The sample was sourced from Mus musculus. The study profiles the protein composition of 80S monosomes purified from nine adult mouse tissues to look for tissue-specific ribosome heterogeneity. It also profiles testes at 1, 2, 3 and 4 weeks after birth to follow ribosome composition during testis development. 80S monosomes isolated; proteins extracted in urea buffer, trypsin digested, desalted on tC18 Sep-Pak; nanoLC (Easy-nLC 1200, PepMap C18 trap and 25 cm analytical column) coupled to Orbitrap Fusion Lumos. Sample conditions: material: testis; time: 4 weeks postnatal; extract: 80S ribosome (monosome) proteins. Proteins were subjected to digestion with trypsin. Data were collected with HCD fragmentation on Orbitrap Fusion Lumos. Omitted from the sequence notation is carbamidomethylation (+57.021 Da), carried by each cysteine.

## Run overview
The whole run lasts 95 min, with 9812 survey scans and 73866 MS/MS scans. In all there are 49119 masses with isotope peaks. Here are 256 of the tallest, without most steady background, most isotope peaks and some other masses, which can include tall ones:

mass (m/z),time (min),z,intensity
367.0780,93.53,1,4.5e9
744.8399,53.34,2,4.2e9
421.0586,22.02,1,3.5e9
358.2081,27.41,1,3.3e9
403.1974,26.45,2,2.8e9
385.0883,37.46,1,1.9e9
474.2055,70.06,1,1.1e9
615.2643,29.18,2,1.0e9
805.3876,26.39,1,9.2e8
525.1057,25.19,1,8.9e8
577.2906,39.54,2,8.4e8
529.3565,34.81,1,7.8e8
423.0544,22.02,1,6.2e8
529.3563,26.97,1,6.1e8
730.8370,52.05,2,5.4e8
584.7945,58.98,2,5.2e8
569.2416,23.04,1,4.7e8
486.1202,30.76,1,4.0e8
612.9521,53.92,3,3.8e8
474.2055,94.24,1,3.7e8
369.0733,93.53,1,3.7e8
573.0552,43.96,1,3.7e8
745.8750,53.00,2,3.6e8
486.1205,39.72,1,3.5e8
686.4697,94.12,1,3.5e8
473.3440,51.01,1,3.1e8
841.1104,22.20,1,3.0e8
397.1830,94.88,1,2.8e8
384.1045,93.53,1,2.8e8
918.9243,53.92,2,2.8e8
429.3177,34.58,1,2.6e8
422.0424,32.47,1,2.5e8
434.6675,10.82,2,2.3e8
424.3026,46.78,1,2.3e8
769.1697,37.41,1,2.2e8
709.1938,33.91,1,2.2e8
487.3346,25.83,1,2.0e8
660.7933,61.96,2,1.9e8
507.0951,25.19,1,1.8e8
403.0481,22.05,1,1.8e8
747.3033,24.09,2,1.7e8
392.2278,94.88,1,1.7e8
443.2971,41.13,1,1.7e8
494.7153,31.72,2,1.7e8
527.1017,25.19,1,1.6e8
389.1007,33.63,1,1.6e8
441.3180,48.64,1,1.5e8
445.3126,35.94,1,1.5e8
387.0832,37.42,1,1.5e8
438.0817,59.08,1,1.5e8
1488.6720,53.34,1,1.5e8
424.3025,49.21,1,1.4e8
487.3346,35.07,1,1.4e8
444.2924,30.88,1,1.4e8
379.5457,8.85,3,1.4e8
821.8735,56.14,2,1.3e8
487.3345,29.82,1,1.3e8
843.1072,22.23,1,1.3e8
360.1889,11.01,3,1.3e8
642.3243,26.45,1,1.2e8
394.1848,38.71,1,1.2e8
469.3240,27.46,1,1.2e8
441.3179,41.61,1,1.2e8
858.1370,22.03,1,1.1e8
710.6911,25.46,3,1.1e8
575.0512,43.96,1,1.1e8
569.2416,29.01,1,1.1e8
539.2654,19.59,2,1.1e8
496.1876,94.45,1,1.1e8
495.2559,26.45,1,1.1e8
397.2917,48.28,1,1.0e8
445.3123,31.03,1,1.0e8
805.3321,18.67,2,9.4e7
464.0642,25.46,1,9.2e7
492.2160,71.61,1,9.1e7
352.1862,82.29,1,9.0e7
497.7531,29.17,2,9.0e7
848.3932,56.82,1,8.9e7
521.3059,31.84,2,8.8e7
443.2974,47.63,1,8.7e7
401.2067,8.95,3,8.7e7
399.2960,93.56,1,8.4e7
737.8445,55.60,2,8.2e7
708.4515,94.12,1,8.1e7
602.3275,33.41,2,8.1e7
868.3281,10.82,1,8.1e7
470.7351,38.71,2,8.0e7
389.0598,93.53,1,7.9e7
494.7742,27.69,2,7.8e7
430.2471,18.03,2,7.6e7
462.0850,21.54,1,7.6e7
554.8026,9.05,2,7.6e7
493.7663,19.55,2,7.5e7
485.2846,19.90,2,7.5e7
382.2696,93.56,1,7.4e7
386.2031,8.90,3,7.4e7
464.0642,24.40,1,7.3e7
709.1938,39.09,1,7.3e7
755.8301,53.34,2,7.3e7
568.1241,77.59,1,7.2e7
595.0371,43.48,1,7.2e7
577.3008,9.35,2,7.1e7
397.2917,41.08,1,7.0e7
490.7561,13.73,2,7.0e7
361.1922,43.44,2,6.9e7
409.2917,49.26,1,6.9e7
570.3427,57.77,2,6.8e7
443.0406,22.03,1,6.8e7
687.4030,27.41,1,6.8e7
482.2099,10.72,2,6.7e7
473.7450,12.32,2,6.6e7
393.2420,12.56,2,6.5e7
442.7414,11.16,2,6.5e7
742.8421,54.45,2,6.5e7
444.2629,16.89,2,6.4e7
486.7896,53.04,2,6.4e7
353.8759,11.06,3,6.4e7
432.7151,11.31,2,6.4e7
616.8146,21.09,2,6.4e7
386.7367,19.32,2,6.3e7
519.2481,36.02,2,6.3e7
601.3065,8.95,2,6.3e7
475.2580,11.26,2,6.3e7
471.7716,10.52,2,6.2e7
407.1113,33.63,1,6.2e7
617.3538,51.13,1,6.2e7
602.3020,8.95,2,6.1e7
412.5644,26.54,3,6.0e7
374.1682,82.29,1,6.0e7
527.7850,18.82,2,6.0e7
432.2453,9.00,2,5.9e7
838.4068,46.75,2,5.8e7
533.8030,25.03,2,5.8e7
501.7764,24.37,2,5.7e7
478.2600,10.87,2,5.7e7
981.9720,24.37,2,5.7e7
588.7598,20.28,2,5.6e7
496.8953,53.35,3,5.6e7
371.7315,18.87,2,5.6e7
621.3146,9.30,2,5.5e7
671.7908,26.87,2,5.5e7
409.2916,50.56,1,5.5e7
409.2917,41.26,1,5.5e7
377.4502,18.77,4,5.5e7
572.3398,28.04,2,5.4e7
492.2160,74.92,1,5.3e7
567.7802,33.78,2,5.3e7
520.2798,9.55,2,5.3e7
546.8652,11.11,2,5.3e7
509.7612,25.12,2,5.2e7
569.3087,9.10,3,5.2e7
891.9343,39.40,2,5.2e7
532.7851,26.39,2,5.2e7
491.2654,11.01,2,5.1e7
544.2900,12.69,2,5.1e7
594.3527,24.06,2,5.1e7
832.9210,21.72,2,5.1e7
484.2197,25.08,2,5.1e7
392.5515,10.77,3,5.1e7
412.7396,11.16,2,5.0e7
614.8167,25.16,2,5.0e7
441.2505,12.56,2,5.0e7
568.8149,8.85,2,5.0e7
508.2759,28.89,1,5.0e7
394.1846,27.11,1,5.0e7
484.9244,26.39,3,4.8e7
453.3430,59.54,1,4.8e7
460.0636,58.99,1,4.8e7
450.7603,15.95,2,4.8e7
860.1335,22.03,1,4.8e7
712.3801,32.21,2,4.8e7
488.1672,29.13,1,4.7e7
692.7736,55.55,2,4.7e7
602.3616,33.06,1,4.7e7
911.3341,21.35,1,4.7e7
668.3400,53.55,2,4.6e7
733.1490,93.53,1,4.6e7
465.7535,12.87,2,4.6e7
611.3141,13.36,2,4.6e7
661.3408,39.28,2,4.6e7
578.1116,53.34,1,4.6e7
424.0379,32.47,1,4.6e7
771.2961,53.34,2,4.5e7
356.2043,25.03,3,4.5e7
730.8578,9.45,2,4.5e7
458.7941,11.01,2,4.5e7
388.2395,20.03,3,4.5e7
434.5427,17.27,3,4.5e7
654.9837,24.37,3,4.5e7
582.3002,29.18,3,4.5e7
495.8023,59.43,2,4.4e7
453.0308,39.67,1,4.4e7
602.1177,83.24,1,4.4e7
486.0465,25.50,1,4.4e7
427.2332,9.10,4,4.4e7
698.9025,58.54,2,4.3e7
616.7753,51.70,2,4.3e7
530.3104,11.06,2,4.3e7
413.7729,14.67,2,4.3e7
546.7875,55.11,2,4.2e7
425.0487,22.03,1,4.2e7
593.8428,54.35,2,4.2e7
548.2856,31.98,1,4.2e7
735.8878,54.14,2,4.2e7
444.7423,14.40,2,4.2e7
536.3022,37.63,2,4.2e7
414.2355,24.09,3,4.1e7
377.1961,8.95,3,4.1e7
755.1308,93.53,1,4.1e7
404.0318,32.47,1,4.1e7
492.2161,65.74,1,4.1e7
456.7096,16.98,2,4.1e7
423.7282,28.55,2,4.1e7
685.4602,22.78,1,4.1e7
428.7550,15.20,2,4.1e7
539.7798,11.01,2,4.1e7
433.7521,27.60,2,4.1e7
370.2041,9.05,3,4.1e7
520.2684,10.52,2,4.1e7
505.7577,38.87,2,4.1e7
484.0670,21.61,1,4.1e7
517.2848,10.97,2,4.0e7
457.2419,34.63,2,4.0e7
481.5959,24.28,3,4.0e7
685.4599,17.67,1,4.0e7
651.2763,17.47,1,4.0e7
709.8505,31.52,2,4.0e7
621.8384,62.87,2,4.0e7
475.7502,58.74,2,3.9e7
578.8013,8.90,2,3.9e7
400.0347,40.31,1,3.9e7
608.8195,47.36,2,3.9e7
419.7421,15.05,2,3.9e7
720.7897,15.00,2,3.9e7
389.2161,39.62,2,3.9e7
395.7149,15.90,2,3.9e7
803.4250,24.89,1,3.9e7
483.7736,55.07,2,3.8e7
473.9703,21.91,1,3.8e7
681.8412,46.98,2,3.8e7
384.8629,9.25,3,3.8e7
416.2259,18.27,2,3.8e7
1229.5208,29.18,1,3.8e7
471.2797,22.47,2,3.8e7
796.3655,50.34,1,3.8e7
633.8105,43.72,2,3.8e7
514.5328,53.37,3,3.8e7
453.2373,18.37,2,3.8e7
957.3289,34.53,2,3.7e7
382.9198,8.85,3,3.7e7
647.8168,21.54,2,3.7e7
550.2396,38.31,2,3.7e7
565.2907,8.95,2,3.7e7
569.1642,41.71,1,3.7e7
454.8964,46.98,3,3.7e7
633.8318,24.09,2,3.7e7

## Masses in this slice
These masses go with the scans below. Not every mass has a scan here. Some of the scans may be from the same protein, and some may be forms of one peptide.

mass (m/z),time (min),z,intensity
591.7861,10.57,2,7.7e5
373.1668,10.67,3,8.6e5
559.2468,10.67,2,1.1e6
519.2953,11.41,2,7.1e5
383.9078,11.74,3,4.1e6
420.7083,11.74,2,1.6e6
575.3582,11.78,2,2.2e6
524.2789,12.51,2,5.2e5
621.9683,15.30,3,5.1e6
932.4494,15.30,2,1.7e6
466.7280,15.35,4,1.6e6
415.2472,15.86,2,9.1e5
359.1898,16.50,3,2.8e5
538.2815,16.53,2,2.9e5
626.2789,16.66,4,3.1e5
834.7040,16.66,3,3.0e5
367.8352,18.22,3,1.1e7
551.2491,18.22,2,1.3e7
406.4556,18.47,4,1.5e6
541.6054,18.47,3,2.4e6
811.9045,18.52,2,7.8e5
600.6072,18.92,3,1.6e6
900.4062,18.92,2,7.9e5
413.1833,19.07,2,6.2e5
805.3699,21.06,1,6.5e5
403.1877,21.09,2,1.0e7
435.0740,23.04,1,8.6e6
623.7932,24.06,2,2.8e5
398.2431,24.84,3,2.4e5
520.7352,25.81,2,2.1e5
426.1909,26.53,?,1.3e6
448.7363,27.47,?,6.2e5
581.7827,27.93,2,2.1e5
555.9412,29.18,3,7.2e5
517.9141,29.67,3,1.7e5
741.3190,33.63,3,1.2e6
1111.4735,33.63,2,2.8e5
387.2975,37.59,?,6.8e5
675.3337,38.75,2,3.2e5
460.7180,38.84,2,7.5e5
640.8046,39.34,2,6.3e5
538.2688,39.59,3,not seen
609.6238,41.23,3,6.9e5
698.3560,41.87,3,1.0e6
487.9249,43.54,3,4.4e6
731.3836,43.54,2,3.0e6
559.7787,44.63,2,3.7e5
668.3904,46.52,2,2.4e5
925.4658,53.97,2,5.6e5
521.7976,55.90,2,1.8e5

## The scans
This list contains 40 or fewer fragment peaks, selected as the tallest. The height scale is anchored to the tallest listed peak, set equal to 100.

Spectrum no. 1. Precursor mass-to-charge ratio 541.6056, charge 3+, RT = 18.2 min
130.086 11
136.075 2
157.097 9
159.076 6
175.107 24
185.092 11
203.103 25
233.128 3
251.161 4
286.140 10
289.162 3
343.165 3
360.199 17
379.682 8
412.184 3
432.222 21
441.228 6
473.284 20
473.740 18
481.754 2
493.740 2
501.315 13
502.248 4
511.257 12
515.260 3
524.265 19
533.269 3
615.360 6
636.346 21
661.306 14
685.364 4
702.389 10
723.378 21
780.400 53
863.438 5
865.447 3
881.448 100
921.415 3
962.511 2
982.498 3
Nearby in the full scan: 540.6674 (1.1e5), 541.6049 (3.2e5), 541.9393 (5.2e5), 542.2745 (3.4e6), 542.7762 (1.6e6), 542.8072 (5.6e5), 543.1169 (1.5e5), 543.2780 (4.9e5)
Fragment annotation:
- 136.075: Y immonium
- 251.161: y4++
- 379.682: b7++
- 481.754: y8++
- 501.315: y4+
- 615.360: y5+
- 661.306: b6+
- 685.364: y6-NH3+
- 702.389: y6+
- 865.447: y7+
- 921.415: b8+
- 962.511: y8+
Top candidate: GGNRFEPYSNPTKR
Conf.: 0.90
Source protein: Heterogeneous nuclear ribonucleoprotein M (Hnrnpm, Q9D0E1)
Likely also present: TTTGSYIANR (2+, m/z 542.27): b2+ 203.103, y2+ 289.162, y3+ 360.199, y4+ 473.284, y5+ 636.346, y6+ 723.378, y7+ 780.400, y8+ 881.448, y9+ 982.498

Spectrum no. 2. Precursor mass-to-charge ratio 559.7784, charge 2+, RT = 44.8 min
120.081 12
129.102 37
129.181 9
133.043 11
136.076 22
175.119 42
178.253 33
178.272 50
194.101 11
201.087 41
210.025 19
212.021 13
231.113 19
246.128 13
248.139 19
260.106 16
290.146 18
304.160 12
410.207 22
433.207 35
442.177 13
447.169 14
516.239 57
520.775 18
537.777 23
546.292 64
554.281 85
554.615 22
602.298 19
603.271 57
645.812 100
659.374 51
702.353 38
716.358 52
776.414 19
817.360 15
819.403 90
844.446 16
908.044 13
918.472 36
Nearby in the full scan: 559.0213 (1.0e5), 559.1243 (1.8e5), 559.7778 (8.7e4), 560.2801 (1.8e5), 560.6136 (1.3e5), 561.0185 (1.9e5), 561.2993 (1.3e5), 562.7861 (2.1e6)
Fragment annotation:
- 133.043: C(cam) immonium
- 175.119: y1+
- 201.087: b2+
- 304.160: y2+
- 410.207: y6++
- 433.207: y3+
- 442.177: b4-H2O+
- 546.292: y4+
- 659.374: y5+
- 819.403: y6+
- 918.472: y7+
Top candidate: EAVCLLEER
Conf.: 0.99
Source protein: Transmembrane protein 114 (Tmem114, Q9D563)

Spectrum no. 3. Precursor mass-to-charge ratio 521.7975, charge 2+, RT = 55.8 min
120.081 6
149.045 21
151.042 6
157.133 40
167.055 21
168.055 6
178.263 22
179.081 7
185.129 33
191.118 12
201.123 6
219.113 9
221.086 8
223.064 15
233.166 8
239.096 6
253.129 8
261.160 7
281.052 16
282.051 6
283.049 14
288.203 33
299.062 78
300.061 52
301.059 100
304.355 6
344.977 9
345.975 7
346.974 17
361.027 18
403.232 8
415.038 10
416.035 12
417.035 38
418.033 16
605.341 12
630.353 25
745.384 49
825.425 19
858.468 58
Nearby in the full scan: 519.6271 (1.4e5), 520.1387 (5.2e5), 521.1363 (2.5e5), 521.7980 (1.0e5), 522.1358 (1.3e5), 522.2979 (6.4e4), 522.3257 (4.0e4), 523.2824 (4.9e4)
Fragment annotation:
- 157.133: a2+
- 185.129: b2+
- 288.203: y2+
- 403.232: y3+
- 630.353: y5+
- 745.384: y6+
- 858.468: y7+
Top candidate: ALLDQVDIR
Conf.: 0.99
Source protein: Transmembrane protein 114 (Tmem114, Q9D563)

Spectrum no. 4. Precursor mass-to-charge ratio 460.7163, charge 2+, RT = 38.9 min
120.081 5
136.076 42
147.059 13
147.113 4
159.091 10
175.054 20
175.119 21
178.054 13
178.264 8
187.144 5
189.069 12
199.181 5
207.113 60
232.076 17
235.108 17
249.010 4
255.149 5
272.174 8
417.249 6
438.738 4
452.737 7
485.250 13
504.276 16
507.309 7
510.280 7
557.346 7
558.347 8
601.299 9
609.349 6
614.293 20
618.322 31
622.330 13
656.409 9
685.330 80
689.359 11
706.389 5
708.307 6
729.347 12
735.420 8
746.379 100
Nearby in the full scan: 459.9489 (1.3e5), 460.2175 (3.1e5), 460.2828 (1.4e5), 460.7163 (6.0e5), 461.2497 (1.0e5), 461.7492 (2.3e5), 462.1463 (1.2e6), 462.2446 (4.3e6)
Fragment annotation:
- 147.059: a1+
- 175.054: b1+
- 175.119: y1+
- 232.076: b2+
- 417.249: y3+
- 504.276: y4+
- 601.299: y5-NH3+
- 618.322: y5+
- 689.359: y6+
- 729.347: y7-NH3+
- 746.379: y7+
Top candidate: [+43.0058]-MGANSLER
Conf.: 0.90
Source protein: Heterogeneous nuclear ribonucleoprotein M (Hnrnpm, Q9D0E1)

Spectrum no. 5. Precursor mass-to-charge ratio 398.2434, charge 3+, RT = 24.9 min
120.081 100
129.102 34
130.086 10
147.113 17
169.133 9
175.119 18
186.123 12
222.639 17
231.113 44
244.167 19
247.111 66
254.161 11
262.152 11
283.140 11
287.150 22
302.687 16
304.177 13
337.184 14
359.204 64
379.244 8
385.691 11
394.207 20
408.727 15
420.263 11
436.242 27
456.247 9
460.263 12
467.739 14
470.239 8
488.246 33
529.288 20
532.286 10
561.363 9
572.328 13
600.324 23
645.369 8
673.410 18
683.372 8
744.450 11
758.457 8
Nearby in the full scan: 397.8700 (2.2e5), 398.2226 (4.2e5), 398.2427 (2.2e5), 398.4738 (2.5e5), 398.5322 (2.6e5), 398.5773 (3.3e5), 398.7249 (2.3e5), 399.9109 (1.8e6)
Fragment annotation:
- 129.102: y1-H2O+
- 130.086: y1-NH3+
- 147.113: y1+
- 379.244: y7++
- 408.727: b7-H2O++
- 436.242: b3+
- 561.363: y5+
Top candidate: [+43.0058]-RVHPVTTLVK
Conf.: 0.30
Source protein: L-lactate dehydrogenase C chain (Ldhc, P00342), if the peptide is right

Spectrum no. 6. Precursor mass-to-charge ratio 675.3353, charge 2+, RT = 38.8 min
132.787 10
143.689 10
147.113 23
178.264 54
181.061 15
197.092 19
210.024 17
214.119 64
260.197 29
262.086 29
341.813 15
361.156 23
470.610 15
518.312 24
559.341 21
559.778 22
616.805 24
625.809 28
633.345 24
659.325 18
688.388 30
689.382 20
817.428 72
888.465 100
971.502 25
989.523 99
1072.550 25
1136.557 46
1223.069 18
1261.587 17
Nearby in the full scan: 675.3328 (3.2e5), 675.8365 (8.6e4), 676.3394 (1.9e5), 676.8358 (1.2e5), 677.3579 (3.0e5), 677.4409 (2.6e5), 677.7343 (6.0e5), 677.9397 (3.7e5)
Fragment annotation:
- 147.113: y1+
- 197.092: b2-NH3+
- 214.119: b2+
- 260.197: y2+
- 262.086: int NM[+15.9949]
- 361.156: b3+
- 559.341: y5+
- 559.778: y10-H2O++
- 616.805: y11-H2O++
- 625.809: y11++
- 688.388: y6+
- 817.428: y7+
- 888.465: y8+
- 971.502: y9-H2O+
- 989.523: y9+
- 1072.550: y10-CH4SO+
- 1136.557: y10+
Top candidate: VNM[+15.9949]TAEEEGLLK
Conf.: 0.99
Source protein: L-lactate dehydrogenase C chain (Ldhc, P00342)

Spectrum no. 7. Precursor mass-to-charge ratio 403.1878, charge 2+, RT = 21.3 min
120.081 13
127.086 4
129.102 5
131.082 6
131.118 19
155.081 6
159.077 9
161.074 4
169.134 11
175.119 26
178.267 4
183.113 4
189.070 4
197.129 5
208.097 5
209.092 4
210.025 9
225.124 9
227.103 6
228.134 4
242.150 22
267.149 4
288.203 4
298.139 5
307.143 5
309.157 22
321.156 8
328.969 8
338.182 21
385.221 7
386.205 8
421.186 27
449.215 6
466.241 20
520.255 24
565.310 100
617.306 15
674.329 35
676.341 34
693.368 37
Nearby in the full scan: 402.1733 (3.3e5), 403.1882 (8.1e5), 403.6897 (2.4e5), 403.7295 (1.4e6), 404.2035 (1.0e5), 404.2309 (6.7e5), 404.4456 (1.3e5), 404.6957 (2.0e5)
Fragment annotation:
- 161.074: a2+
- 175.119: y1+
- 189.070: b2+
- 309.157: y5++
- 421.186: y3+
- 520.255: y4+
- 617.306: y5+
- 674.329: y6+
Top candidate: MGPVMDR
Conf.: 0.99
Source protein: Heterogeneous nuclear ribonucleoprotein M (Hnrnpm, Q9D0E1)

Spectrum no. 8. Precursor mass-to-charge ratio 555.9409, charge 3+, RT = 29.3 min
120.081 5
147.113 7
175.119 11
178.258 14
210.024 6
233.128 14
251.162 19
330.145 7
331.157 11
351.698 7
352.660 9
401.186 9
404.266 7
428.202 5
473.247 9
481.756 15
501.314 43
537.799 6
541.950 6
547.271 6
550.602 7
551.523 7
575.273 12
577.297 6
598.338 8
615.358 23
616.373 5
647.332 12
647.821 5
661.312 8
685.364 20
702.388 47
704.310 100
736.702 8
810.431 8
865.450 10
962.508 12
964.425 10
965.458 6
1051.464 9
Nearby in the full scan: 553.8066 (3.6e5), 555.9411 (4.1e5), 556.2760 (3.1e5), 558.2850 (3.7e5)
Relative to scan 1, the neutral mass is about 43.01 Da heavier. The peaks in common include scan 1's y4+, y4++, y5+, y6+, y7+, y8+ and y8++. Shifted by that mass, divided by the ion's charge: that scan's b6+ to 704.310, b7++ to 401.186, b8+ to 964.425.
Fragment annotation:
- 120.081: F immonium
- 175.119: y1+
- 251.162: y4++
- 351.698: y6++
- 352.660: b6++
- 401.186: b7++
- 404.266: y3+
- 428.202: b4+
- 473.247: y8-NH3++
- 481.756: y8++
- 501.314: y4+
- 547.271: a5+
- 575.273: b5+
- 598.338: y5-NH3+
- 615.358: y5+
- 685.364: y6-NH3+
- 702.388: y6+
- 704.310: b6+
- 865.450: y7+
- 962.508: y8+
- 964.425: b8+
- 1051.464: b9+
Top candidate: [+43.0058]-GGNRFEPYSNPTKR
Conf.: 0.85
Source protein: Heterogeneous nuclear ribonucleoprotein M (Hnrnpm, Q9D0E1)

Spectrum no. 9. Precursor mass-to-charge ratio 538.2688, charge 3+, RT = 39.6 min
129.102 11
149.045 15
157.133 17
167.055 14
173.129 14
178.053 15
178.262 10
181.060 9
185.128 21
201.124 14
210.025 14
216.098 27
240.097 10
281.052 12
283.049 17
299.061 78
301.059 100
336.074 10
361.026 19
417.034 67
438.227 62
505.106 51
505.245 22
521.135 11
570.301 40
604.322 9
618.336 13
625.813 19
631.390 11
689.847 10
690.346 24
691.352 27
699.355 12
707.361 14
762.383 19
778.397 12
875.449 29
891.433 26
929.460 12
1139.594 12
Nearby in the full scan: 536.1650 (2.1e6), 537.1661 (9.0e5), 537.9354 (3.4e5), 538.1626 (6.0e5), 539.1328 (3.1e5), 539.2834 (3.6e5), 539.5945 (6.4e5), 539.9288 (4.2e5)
Fragment annotation:
- 216.098: b2+
- 570.301: y10++
- 618.336: y5+
- 625.813: y11-H2O++
- 689.847: y12-H2O++
- 690.346: y12-H2O++ M+1
- 929.460: y8+
- 1139.594: y10+
Top candidate: SQQEPLSSHSGLWR as its M+1 isotope
Conf.: 0.70
Source protein: Transmembrane protein 114 (Tmem114, Q9D563), if the peptide is right

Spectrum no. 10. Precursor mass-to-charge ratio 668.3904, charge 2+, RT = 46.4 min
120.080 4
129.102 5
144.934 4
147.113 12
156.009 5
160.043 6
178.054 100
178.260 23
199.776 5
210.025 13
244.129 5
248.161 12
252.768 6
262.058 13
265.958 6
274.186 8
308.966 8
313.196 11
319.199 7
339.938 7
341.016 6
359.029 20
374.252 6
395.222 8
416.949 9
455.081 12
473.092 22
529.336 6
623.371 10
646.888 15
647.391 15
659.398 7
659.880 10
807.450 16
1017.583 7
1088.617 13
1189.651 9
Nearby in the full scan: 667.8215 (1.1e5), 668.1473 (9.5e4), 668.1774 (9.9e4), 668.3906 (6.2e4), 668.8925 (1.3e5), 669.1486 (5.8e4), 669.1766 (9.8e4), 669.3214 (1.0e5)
Fragment annotation:
- 129.102: a1+
- 147.113: y1+
- 248.161: y2+
- 313.196: b2+
- 319.199: y3+
- 395.222: b7-H2O++
- 529.336: y5+
- 623.371: b5+
- 659.880: parent-NH3++
- 807.450: b7+
- 1017.583: b9+
- 1088.617: b10+
Top candidate: [+43.0058]-LRPVNPSPLATK
Conf.: 0.65
Source protein: FMR1 autosomal homolog 2 (Fxr2, A0A991EKZ2), if the peptide is right

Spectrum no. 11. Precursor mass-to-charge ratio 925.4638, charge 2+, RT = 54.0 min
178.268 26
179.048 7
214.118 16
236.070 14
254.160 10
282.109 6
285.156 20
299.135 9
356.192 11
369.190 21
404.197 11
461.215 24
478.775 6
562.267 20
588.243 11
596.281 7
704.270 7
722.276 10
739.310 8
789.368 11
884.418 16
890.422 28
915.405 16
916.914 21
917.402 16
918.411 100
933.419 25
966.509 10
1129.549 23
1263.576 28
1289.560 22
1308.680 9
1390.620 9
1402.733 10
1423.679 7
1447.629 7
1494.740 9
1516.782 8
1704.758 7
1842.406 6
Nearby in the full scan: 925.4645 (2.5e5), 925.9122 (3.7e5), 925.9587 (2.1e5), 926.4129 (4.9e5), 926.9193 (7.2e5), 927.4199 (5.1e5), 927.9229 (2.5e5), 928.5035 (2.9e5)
Fragment annotation:
- 179.048: y1+
- 214.118: b3+
- 236.070: y2+
- 285.156: b4+
- 356.192: b5+
- 884.418: b10+
- 966.509: y10+
- 1308.680: y13+
- 1494.740: y15+
Top candidate: AAAAAADGERPGPGPLLVGC
Conf.: 0.90
Source protein: FMR1 autosomal homolog 2 (Fxr2, A0A991EKZ2)

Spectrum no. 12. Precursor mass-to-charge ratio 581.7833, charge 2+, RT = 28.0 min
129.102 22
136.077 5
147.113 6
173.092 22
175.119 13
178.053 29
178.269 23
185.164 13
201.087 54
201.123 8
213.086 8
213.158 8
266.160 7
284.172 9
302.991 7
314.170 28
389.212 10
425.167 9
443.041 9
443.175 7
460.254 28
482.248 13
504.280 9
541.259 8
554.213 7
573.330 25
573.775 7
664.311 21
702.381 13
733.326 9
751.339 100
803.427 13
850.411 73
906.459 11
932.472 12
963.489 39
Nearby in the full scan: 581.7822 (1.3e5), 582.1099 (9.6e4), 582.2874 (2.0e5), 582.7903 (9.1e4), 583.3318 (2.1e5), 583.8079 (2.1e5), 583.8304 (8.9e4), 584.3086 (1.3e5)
Fragment annotation:
- 175.119: y1+
- 213.086: b2-H2O+
- 389.212: y3+
- 443.175: b4-H2O+
- 460.254: y4+
- 573.330: y5+
- 702.381: y6+
- 803.427: y7+
- 932.472: y8+
Top candidate: ETETELAVDR
Conf.: 0.99
Source protein: Coordinator of PRMT5 and differentiation stimulator (Coprs, Q9CQ13)

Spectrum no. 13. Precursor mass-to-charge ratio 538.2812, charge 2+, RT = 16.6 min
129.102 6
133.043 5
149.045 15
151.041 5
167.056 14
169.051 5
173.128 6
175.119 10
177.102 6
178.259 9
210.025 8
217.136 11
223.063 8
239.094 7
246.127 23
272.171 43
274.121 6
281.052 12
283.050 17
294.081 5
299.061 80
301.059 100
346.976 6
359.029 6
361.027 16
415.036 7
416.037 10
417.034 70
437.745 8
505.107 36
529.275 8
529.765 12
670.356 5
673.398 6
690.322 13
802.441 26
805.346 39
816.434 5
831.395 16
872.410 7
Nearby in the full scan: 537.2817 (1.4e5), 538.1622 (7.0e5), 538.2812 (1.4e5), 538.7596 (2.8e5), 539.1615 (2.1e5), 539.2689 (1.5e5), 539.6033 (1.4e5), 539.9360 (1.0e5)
Fragment annotation:
- 133.043: a1+
- 175.119: y1+
- 246.127: a2+
- 274.121: b2+
- 529.275: parent-H2O++
- 529.765: parent-NH3++
- 673.398: y5+
- 802.441: y6+
Top candidate: CLEELQKR
Conf.: 0.90
Source protein: Proteasome subunit beta type-2 (Psmb2, Q9R1P3)

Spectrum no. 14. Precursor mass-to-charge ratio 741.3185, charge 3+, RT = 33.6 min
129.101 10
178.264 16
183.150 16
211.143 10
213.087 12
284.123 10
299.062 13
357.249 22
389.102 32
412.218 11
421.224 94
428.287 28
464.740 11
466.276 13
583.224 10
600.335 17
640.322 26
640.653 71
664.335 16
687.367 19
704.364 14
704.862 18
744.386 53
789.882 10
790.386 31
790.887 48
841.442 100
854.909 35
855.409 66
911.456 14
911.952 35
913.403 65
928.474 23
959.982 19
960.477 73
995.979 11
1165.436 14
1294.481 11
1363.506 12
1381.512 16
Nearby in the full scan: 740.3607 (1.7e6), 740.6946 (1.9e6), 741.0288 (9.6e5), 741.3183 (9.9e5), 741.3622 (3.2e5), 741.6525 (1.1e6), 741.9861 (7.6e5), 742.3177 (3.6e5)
Fragment annotation:
- 129.101: y1-H2O+
- 183.150: int PL-CO
- 211.143: int PL
- 284.123: int DAP
- 357.249: y3+
- 412.218: y9-H2O++
- 421.224: y9++
- 428.287: y4+
- 464.740: y10++
- 583.224: b11++
- 600.335: y6+
- 687.367: y7+
- 744.386: y8+
- 841.442: y9+
- 928.474: y10+
- 1165.436: b11+
- 1294.481: b12+
- 1363.506: b13-H2O+
- 1381.512: b13+
Top candidate: SGSEDEMKDADESPGSGDAPLK
Conf.: 0.90
Source protein: Calmegin (Clgn, P52194)

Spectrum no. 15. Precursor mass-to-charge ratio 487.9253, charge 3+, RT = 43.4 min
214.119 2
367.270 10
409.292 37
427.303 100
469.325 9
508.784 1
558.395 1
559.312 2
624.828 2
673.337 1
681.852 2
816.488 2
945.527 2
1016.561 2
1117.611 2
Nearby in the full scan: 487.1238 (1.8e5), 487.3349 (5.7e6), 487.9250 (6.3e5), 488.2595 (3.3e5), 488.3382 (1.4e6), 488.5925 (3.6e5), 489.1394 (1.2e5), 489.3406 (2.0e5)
Fragment annotation:
- 214.119: b2+
- 508.784: y9++
- 558.395: y5+
- 559.312: y10++
- 624.828: y11++
- 673.337: y12-NH3++
- 681.852: y12++
- 816.488: y7+
- 945.527: y8+
- 1016.561: y9+
- 1117.611: y10+
Top candidate: VNMTAEEEGLLKK
Conf.: 0.90
Source protein: L-lactate dehydrogenase C chain (Ldhc, P00342)

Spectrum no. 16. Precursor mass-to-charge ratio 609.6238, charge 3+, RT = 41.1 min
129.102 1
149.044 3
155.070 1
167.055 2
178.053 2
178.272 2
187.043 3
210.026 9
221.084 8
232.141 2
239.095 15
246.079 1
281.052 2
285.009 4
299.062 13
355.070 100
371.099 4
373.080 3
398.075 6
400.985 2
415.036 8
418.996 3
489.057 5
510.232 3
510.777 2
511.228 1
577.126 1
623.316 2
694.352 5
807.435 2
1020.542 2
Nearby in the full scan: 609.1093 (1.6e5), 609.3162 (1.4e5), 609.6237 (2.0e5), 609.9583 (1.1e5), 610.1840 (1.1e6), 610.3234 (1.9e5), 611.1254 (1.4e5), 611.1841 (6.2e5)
Fragment annotation:
- 232.141: y2+
- 510.232: y4+
- 623.316: y5+
- 694.352: y6+
- 807.435: y7+
Top candidate: AKKDDMDSEIAIYDGR
Conf.: 0.90
Source protein: Calmegin (Clgn, P52194)

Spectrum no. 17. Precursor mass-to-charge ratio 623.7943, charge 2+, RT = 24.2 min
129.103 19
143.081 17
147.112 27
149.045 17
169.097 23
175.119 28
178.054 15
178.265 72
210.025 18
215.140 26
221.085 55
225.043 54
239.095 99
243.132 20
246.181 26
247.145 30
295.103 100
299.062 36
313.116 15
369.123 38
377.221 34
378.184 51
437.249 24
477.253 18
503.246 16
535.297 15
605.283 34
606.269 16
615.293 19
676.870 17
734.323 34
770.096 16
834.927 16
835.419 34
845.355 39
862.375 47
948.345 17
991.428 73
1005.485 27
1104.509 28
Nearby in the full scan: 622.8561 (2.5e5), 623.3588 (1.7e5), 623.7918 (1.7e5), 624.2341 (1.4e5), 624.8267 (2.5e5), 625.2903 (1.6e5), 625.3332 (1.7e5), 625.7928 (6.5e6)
Fragment annotation:
- 129.103: y1-H2O+
- 143.081: b2+
- 147.112: y1+
- 605.283: y5+
- 734.323: y6+
- 845.355: y7-NH3+
- 862.375: y7+
- 991.428: y8+
- 1104.509: y9+
Top candidate: AALEQEAEEEK
Conf.: 0.99
Source protein: Calmegin (Clgn, P52194)

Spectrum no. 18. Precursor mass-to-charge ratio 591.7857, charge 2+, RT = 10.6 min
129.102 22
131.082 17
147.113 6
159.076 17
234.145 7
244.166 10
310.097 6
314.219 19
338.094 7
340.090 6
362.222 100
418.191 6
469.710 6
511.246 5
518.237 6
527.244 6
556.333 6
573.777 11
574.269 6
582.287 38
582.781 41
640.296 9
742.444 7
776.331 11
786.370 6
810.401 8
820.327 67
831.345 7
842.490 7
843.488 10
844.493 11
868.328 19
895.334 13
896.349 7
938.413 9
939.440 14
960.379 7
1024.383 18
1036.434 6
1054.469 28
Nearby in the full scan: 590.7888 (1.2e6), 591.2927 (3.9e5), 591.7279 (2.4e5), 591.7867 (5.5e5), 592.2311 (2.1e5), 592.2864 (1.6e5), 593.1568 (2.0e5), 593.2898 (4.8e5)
Fragment annotation:
- 129.102: y1-H2O+
- 147.113: y1+
- 234.145: y2+
- 511.246: y4+
- 582.781: parent-H2O++
- 640.296: y5+
- 786.370: b7+
- 810.401: y7+
- 939.440: y8+
- 1054.469: y9+
Top candidate: KDEAVENYSK
Conf.: 0.99
Source protein: Spermatid perinuclear RNA-binding protein (Strbp, Q91WM1)

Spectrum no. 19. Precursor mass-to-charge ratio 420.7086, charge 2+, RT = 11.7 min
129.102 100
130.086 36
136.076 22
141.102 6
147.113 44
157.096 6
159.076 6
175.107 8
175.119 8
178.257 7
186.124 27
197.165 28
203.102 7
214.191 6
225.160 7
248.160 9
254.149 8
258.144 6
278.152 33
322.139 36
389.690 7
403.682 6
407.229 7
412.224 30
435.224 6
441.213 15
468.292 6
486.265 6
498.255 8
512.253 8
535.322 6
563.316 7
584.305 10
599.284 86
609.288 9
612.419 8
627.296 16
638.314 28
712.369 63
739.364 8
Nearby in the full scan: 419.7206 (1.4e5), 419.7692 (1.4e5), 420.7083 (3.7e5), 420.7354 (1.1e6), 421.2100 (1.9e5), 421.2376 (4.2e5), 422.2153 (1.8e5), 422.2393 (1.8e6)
Fragment annotation:
- 129.102: y1-H2O+
- 130.086: y1-NH3+
- 147.113: y1+
- 175.107: a2+
- 203.102: b2+
- 258.144: y2-H2O+
- 638.314: y6+
- 739.364: y7+
Top candidate: TTGASFEK
Conf.: 0.80
Next best: NVESYTK [0.15]
Another sequence also explains some of the peaks.
Source protein: Secretory carrier-associated membrane protein 1 (Scamp1, Q8K021), if the peptide is right
Likely also present: KISAYMK (2+, m/z 420.74): y2+ 278.152, y3+ 441.213, y4+ 512.253, b5+ 563.316, y5+ 599.284, y6+ 712.369

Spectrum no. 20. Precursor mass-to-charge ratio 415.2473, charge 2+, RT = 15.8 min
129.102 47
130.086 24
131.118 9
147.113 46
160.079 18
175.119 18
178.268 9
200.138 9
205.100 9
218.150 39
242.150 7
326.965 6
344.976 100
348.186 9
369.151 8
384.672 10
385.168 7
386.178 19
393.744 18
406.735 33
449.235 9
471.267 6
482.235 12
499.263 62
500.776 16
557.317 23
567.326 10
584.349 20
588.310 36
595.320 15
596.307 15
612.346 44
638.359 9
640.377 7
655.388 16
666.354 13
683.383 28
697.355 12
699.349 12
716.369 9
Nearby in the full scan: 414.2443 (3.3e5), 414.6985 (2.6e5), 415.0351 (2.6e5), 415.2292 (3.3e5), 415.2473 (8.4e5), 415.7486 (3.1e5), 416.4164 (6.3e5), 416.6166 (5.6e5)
Fragment annotation:
- 129.102: y1-H2O+
- 130.086: y1-NH3+
- 147.113: y1+
- 200.138: y2-H2O+
- 218.150: y2+
- 369.151: b3-NH3+
- 386.178: b3+
- 406.735: parent-NH3++
- 471.267: a4+
- 482.235: b4-NH3+
- 499.263: b4+
- 584.349: a5+
- 595.320: b5-NH3+
- 612.346: b5+
- 655.388: a6+
- 666.354: b6-NH3+
- 683.383: b6+
Top candidate: [+43.0058]-RGEIIAK
Conf.: 0.90
Source protein: Heterogeneous nuclear ribonucleoprotein M (Hnrnpm, Q9D0E1)

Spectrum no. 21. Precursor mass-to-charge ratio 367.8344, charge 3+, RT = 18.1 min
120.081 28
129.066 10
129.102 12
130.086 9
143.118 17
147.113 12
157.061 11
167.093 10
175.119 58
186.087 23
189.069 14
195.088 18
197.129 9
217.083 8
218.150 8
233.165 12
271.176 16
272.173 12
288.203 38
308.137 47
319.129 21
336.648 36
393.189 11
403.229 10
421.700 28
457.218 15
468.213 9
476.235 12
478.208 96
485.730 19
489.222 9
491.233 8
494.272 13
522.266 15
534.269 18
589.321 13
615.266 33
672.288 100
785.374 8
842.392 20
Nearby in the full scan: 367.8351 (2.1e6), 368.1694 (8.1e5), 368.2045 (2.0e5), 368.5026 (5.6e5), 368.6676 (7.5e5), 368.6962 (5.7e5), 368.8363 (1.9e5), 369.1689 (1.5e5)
Fragment annotation:
- 129.066: int GA
- 167.093: int GH-CO
- 175.119: y1+
- 186.087: int GAG
- 189.069: b2+
- 195.088: int GH
- 308.137: y5++
- 336.648: y6++
- 393.189: y7++
- 421.700: y8++
- 457.218: y9++
- 478.208: y4+
- 485.730: y10++
- 615.266: y5+
- 672.288: y6+
- 785.374: y7+
- 842.392: y8+
Top candidate: MGAGLGHGMDR
Conf.: 0.99
Source protein: Heterogeneous nuclear ribonucleoprotein M (Hnrnpm, Q9D0E1)

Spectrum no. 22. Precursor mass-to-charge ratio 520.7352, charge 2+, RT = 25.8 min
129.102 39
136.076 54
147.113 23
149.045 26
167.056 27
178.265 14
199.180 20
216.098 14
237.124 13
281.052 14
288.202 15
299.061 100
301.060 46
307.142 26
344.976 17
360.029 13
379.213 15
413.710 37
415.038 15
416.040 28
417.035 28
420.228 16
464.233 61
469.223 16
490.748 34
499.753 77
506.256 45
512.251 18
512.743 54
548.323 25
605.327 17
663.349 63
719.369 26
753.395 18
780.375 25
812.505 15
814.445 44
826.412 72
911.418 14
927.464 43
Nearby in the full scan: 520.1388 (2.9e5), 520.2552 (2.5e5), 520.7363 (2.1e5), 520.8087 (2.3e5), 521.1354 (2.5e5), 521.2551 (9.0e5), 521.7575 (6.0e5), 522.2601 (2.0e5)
Fragment annotation:
- 129.102: y1-H2O+
- 136.076: Y immonium
- 147.113: y1+
- 506.256: y5+
- 605.327: y6+
- 719.369: y7+
Top candidate: [+43.0058]-DYNVSANSK
Conf.: 0.30
Source protein: L-lactate dehydrogenase C chain (Ldhc, P00342), if the peptide is right

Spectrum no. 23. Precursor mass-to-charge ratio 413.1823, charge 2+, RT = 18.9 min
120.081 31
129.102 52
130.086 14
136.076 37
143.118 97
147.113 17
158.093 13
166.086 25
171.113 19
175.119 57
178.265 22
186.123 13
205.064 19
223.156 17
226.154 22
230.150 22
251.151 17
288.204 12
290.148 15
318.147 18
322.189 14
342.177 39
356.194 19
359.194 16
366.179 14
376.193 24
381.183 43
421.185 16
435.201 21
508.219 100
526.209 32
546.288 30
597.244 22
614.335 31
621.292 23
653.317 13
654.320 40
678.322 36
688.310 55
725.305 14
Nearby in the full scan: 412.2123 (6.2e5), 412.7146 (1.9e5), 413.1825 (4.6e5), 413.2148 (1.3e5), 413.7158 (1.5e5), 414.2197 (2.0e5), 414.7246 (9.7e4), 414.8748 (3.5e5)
Fragment annotation:
- 158.093: y1-NH3+
- 175.119: y1+
- 205.064: b2+
- 290.148: y2+
- 318.147: b3+
- 381.183: parent-CH4SO++
- 421.185: y3+
- 508.219: y4+
- 621.292: y5+
- 678.322: y6+
Top candidate: M[+15.9949]GLSMDR
Conf.: 0.99
Source protein: Heterogeneous nuclear ribonucleoprotein M (Hnrnpm, Q9D0E1) (or a close relative)

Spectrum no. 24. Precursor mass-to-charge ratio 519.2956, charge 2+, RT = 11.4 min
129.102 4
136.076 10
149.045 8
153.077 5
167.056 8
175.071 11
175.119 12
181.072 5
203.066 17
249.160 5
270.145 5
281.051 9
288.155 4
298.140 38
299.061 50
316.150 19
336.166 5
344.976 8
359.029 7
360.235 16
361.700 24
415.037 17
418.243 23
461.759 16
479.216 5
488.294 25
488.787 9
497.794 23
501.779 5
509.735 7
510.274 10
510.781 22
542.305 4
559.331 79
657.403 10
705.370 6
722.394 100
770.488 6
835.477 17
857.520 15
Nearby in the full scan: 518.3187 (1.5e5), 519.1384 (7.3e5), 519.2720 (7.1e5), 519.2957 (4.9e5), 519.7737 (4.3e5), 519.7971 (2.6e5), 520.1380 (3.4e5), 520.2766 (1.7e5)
Fragment annotation:
- 129.102: y1-H2O+
- 153.077: a1+
- 181.072: b1+
- 510.781: parent-NH3++
- 657.403: y6+
- 770.488: y7+
- 857.520: y8+
Top candidate: [+43.0058]-HSLSGRPLK
Conf.: 0.40
Source protein: Heterogeneous nuclear ribonucleoprotein M (Hnrnpm, Q9D0E1), if the peptide is right

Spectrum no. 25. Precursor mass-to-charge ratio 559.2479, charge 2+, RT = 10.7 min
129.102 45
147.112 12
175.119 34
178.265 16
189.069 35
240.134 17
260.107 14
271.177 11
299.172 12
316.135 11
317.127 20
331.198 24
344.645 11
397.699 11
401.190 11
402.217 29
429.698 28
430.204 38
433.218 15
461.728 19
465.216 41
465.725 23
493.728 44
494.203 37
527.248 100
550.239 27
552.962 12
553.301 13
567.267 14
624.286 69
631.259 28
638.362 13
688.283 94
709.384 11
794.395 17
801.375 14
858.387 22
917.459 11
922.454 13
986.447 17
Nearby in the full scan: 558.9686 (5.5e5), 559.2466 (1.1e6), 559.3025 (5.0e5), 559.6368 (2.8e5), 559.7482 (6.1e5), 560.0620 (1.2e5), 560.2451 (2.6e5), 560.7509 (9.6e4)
Against scan 21, the neutral mass is about 16.00 Da heavier. The peaks in common include that scan's b2+ and y1+. Moved by the same mass, divided by the ion's charge: that scan's y4+ to 494.203, y5+ to 631.259, y5++ to 316.135, y6+ to 688.283, y6++ to 344.645.
Fragment annotation:
- 175.119: y1+
- 189.069: b2+
- 260.107: b3+
- 299.172: int GAGL
- 316.135: y5++
- 317.127: b4+
- 344.645: y6++
- 397.699: y8-CH4SO++
- 401.190: y7++
- 429.698: y8++
- 430.204: y4-CH4SO+
- 433.218: y9-CH4SO++
- 461.728: y10-CH4SO++
- 465.216: y9++
- 493.728: y10++
- 494.203: y4+
- 527.248: parent-CH4SO++
- 550.239: parent-H2O++
- 567.267: y5-CH4SO+
- 624.286: b7+
- 631.259: y5+
- 688.283: y6+
- 794.395: y8-CH4SO+
- 801.375: y7+
- 858.387: y8+
- 922.454: y10-CH4SO+
- 986.447: y10+
Top candidate: MGAGLGHGM[+15.9949]DR
Conf.: 0.99
Source protein: Heterogeneous nuclear ribonucleoprotein M (Hnrnpm, Q9D0E1)

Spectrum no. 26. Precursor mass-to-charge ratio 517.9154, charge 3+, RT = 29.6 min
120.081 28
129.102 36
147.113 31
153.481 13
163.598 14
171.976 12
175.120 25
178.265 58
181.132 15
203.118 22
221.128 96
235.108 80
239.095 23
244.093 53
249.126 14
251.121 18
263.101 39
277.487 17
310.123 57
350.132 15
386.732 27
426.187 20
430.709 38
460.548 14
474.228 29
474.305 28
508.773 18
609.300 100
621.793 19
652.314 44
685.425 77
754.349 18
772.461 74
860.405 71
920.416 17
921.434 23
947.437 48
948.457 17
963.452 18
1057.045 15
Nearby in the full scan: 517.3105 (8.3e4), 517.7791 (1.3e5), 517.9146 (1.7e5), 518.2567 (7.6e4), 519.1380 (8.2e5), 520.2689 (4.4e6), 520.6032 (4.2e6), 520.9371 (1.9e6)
Fragment annotation:
- 120.081: F immonium
- 175.120: y1+
- 221.128: a2+
- 249.126: b2+
- 430.709: y7++
- 474.228: y8++
- 652.314: y11++
- 860.405: y7+
- 947.437: y8+
Top candidate: TFDQLSPDESKER
Conf.: 0.65
Source protein: Reticulocalbin-1 (Rcn1, Q05186), if the peptide is right

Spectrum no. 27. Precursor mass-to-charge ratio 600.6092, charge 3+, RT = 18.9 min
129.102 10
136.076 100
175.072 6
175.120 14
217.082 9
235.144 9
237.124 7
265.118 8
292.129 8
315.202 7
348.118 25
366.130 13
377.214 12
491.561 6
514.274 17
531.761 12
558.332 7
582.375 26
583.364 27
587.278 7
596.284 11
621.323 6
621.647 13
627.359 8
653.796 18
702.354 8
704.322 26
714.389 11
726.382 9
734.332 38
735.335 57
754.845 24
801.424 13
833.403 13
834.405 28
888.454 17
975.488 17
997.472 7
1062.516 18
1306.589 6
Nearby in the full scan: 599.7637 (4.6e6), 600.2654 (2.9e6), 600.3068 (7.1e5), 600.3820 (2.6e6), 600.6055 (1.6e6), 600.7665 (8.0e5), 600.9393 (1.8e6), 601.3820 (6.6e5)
Fragment annotation:
- 136.076: Y immonium
- 175.072: int SS
- 175.120: y1+
- 217.082: int TD
- 237.124: int YT-CO
- 265.118: int YT
- 292.129: b3+
- 377.214: y3+
- 514.274: y4+
- 531.761: y10++
- 587.278: y11-H2O++
- 596.284: y11++
- 627.359: y5+
- 653.796: y12++
- 704.322: y13++
- 714.389: y6+
- 754.845: y14++
- 801.424: y7+
- 888.454: y8+
- 975.488: y9+
- 1062.516: y10+
- 1306.589: y12+
Top candidate: AGYTTDESSSSSLHTTR
Conf.: 0.90
Source protein: FMR1 autosomal homolog 2 (Fxr2, A0A991EKZ2)

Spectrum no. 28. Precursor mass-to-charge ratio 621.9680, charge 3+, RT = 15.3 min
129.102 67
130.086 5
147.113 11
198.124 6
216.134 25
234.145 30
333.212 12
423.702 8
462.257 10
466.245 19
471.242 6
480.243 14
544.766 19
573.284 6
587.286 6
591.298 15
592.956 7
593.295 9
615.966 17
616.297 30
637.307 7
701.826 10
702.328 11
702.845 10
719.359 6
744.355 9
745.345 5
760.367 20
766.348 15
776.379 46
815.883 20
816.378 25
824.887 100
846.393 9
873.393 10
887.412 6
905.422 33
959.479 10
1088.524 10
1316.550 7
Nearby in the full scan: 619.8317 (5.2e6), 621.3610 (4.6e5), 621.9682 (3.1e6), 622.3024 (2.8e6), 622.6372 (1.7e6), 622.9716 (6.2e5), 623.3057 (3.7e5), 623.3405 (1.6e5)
Fragment annotation:
- 129.102: y1-H2O+
- 130.086: y1-NH3+
- 147.113: y1+
- 198.124: b2-H2O+
- 216.134: b2+
- 234.145: y2+
- 333.212: y3+
- 423.702: b7++
- 462.257: y4+
- 471.242: b8-H2O++
- 480.243: b8++
- 544.766: b9++
- 591.298: y5+
- 592.956: y15+++
- 593.295: y15+++ M+1
- 615.966: parent-H2O+++
- 616.297: parent-H2O+++ M+1
- 637.307: b11++
- 701.826: b12++
- 702.328: y6-NH3+
- 719.359: y6+
- 745.345: b6+
- 760.367: y13++
- 766.348: b13++
- 776.379: y7+
- 815.883: b14++
- 816.378: y14-NH3++
- 824.887: y14++
- 846.393: b7+
- 887.412: y8-H2O+
- 905.422: y8+
- 959.479: b8+
- 1088.524: b9+
Top candidate: SKEDRETLEGQEEVSK
Conf.: 0.99
Source protein: Calmegin (Clgn, P52194)

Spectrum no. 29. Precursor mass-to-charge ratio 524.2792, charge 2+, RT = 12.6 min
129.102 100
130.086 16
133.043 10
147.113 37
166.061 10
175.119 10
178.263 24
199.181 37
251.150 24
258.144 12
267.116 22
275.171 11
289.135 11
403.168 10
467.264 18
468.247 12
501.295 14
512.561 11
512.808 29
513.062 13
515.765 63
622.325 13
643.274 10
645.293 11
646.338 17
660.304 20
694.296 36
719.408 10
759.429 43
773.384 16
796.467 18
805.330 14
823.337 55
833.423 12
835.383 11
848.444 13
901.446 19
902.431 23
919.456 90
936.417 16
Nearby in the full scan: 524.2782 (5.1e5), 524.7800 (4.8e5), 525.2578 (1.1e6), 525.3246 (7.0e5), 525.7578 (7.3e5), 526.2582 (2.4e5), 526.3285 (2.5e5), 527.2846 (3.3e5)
Fragment annotation:
- 129.102: y1-H2O+
- 130.086: y1-NH3+
- 133.043: C(cam) immonium
- 147.113: y1+
- 258.144: y2-NH3+
- 275.171: y2+
- 289.135: b2+
- 403.168: int CLE
- 515.765: parent-NH3++
- 643.274: b5-NH3+
- 646.338: y5+
- 660.304: b5+
- 759.429: y6+
- 773.384: b6+
- 901.446: b7+
- 902.431: y7-NH3+
- 919.456: y7+
Top candidate: KCLEELQK
Conf.: 0.99
Source protein: Proteasome subunit beta type-2 (Psmb2, Q9R1P3)

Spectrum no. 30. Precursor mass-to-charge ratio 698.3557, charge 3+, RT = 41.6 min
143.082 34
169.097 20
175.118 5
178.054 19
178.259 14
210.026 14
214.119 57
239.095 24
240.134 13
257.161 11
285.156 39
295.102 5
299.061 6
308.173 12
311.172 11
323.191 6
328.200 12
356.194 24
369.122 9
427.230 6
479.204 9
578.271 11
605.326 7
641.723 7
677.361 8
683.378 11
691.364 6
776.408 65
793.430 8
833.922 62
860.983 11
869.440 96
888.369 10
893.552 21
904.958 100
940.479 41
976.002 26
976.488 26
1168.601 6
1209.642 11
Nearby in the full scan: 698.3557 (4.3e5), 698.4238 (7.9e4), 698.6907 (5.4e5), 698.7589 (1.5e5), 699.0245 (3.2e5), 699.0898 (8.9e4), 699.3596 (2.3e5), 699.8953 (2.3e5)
Against scan 11, the neutral mass is about 243.13 Da heavier. Shared peaks include scan 11's b3+, b4+ and b5+. Shifted by that mass: scan 11's y2+ to 479.204 (y4+ here), y10+ to 1209.642 (y12+ here).
Fragment annotation:
- 143.082: b2+
- 175.118: y1+
- 214.119: b3+
- 257.161: a4+
- 285.156: b4+
- 328.200: a5+
- 356.194: b5+
- 427.230: b6+
- 479.204: y4+
- 578.271: y5+
- 605.326: y12++
- 683.378: y13++
- 776.408: y15++
- 833.922: y16++
- 869.440: y17++
- 904.958: y18++
- 940.479: y19++
- 976.002: y20++
- 1209.642: y12+
Top candidate: AAAAAADGERPGPGPLLVGCSR
Conf.: 0.99
Source protein: FMR1 autosomal homolog 2 (Fxr2, A0A991EKZ2)

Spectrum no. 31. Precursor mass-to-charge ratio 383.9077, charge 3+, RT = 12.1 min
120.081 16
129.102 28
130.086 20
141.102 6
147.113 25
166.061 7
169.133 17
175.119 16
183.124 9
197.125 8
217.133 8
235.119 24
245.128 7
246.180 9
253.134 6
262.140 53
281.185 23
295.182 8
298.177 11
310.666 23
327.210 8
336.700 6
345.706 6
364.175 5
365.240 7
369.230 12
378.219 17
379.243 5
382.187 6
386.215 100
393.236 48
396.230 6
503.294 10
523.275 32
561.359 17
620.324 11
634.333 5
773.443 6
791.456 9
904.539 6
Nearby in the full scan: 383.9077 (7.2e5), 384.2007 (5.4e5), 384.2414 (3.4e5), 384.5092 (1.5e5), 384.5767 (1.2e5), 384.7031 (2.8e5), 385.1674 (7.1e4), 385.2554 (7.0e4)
Fragment annotation:
- 120.081: b2-NH3++
- 129.102: y1-H2O+
- 130.086: y1-NH3+
- 147.113: y1+
- 197.125: b3++
- 246.180: y2+
- 281.185: y5++
- 295.182: b5++
- 298.177: int PVT
- 336.700: b6-H2O++
- 345.706: b6++
- 365.240: a3+
- 379.243: y7++
- 393.236: b3+
- 396.230: b7++
- 561.359: y5+
- 773.443: b7-H2O+
- 791.456: b7+
- 904.539: b8+
Top candidate: RVHPVTTLVK
Conf.: 0.99
Source protein: L-lactate dehydrogenase C chain (Ldhc, P00342)

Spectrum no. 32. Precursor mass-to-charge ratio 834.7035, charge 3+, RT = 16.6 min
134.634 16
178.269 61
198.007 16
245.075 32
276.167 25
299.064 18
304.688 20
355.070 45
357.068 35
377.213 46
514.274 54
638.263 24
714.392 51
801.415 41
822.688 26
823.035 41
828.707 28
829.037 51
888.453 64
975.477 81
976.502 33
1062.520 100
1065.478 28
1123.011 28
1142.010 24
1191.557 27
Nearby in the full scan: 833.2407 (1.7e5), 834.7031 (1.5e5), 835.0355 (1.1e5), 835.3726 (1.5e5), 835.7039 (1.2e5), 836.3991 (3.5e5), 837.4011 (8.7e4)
Compared with scan 27, this peptide measures about 702.28 Da heavier. Shared peaks include scan 27's y3+, y4+, y6+, y7+, y8+, y9+ and y10+.
Fragment annotation:
- 245.075: int DE
- 276.167: y2+
- 377.213: y3+
- 514.274: y4+
- 714.392: y6+
- 801.415: y7+
- 828.707: parent-H2O+++
- 829.037: parent-NH3+++
- 888.453: y8+
- 975.477: y9+
- 1062.520: y10+
- 1065.478: y20++
- 1142.010: y23-H2O++
- 1191.557: y11+
Top candidate: GGSGGGSDKAGYTTDESSSSSLHTTR
Conf.: 0.90
Source protein: FMR1 autosomal homolog 2 (Fxr2, A0A991EKZ2)

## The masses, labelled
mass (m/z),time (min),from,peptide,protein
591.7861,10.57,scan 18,KDEAVENYSK,Strbp
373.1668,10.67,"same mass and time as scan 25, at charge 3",MGAGLGHGM[+15.9949]DR,Hnrnpm
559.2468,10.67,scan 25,MGAGLGHGM[+15.9949]DR,Hnrnpm
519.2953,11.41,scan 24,[+43.0058]-HSLSGRPLK (only a guess),"Hnrnpm, if the peptide is right"
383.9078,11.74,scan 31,RVHPVTTLVK,Ldhc
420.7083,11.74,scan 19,TTGASFEK (uncertain),"Scamp1, if the peptide is right"
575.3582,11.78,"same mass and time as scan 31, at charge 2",RVHPVTTLVK,Ldhc
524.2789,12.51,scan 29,KCLEELQK,Psmb2
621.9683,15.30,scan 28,SKEDRETLEGQEEVSK,Clgn
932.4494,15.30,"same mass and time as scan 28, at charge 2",SKEDRETLEGQEEVSK,Clgn
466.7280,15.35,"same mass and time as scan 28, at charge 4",SKEDRETLEGQEEVSK,Clgn
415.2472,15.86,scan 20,[+43.0058]-RGEIIAK,Hnrnpm
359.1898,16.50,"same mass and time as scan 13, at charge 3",CLEELQKR,Psmb2
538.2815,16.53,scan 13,CLEELQKR,Psmb2
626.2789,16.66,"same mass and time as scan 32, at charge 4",GGSGGGSDKAGYTTDESSSSSLHTTR,Fxr2
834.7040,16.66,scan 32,GGSGGGSDKAGYTTDESSSSSLHTTR,Fxr2
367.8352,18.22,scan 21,MGAGLGHGMDR,Hnrnpm
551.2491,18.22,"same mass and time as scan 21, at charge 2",MGAGLGHGMDR,Hnrnpm
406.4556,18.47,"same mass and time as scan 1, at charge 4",GGNRFEPYSNPTKR,Hnrnpm
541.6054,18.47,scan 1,GGNRFEPYSNPTKR,Hnrnpm
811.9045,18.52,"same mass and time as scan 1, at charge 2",GGNRFEPYSNPTKR,Hnrnpm
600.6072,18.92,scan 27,AGYTTDESSSSSLHTTR,Fxr2
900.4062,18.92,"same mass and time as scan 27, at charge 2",AGYTTDESSSSSLHTTR,Fxr2
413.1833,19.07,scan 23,M[+15.9949]GLSMDR,Hnrnpm (or a close relative)
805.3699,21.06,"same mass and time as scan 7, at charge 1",MGPVMDR,Hnrnpm
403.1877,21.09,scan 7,MGPVMDR,Hnrnpm
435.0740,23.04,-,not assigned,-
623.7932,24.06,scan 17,AALEQEAEEEK,Clgn
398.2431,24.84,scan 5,[+43.0058]-RVHPVTTLVK (only a guess),"Ldhc, if the peptide is right"
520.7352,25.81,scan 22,[+43.0058]-DYNVSANSK (only a guess),"Ldhc, if the peptide is right"
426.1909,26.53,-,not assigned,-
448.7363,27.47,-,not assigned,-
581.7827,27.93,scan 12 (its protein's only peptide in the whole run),ETETELAVDR,Coprs (rests on one peptide)
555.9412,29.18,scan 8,[+43.0058]-GGNRFEPYSNPTKR,Hnrnpm
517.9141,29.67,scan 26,TFDQLSPDESKER (uncertain),"Rcn1, if the peptide is right"
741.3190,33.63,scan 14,SGSEDEMKDADESPGSGDAPLK,Clgn
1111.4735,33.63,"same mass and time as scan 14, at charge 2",SGSEDEMKDADESPGSGDAPLK,Clgn
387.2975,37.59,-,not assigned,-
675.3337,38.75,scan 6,VNM[+15.9949]TAEEEGLLK,Ldhc
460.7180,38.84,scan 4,[+43.0058]-MGANSLER,Hnrnpm
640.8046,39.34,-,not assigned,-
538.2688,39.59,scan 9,SQQEPLSSHSGLWR as its M+1 isotope (uncertain),"Tmem114, if the peptide is right"
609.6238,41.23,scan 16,AKKDDMDSEIAIYDGR,Clgn
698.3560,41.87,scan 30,AAAAAADGERPGPGPLLVGCSR,Fxr2
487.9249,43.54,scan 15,VNMTAEEEGLLKK,Ldhc
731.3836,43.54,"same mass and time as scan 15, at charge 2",VNMTAEEEGLLKK,Ldhc
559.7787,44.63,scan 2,EAVCLLEER,Tmem114
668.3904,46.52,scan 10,[+43.0058]-LRPVNPSPLATK (uncertain),"Fxr2, if the peptide is right"
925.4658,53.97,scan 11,AAAAAADGERPGPGPLLVGC,Fxr2
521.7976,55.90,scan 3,ALLDQVDIR,Tmem114

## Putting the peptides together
- Scans 1, 4, 7, 8, 20, 21, 23 and 25: 6 peptides of Heterogeneous nuclear ribonucleoprotein M (Hnrnpm, Q9D0E1). These scans cover residues 56-69, 381-387, 418-428, 524-530, 543-549 and 570-577 of its 729 residues. 1 of the peptides could also come from a close relative. Scan 24 may belong here too.
- Scans 2 and 3: 2 peptides of Transmembrane protein 114 (Tmem114, Q9D563). These scans cover residues 166-183 of its 222 residues. Scan 9 may belong here too.
- Scans 6, 15 and 31: 3 peptides of L-lactate dehydrogenase C chain (Ldhc, P00342). These scans cover residues 269-278 and 306-318 of its 332 residues. Scans 5 and 22 may belong here too.
- Scans 11, 27, 30 and 32: 4 peptides of FMR1 autosomal homolog 2 (Fxr2, A0A991EKZ2). These scans cover residues 6-27 and 475-500 of its 749 residues. Scan 10 may belong here too.
- Scans 13 and 29: 2 peptides of Proteasome subunit beta type-2 (Psmb2, Q9R1P3). These scans cover residues 162-170 of its 201 residues.
- Scans 14, 16, 17 and 28: 4 peptides of Calmegin (Clgn, P52194). These scans cover residues 79-94, 517-527, 561-576 and 580-601 of its 611 residues.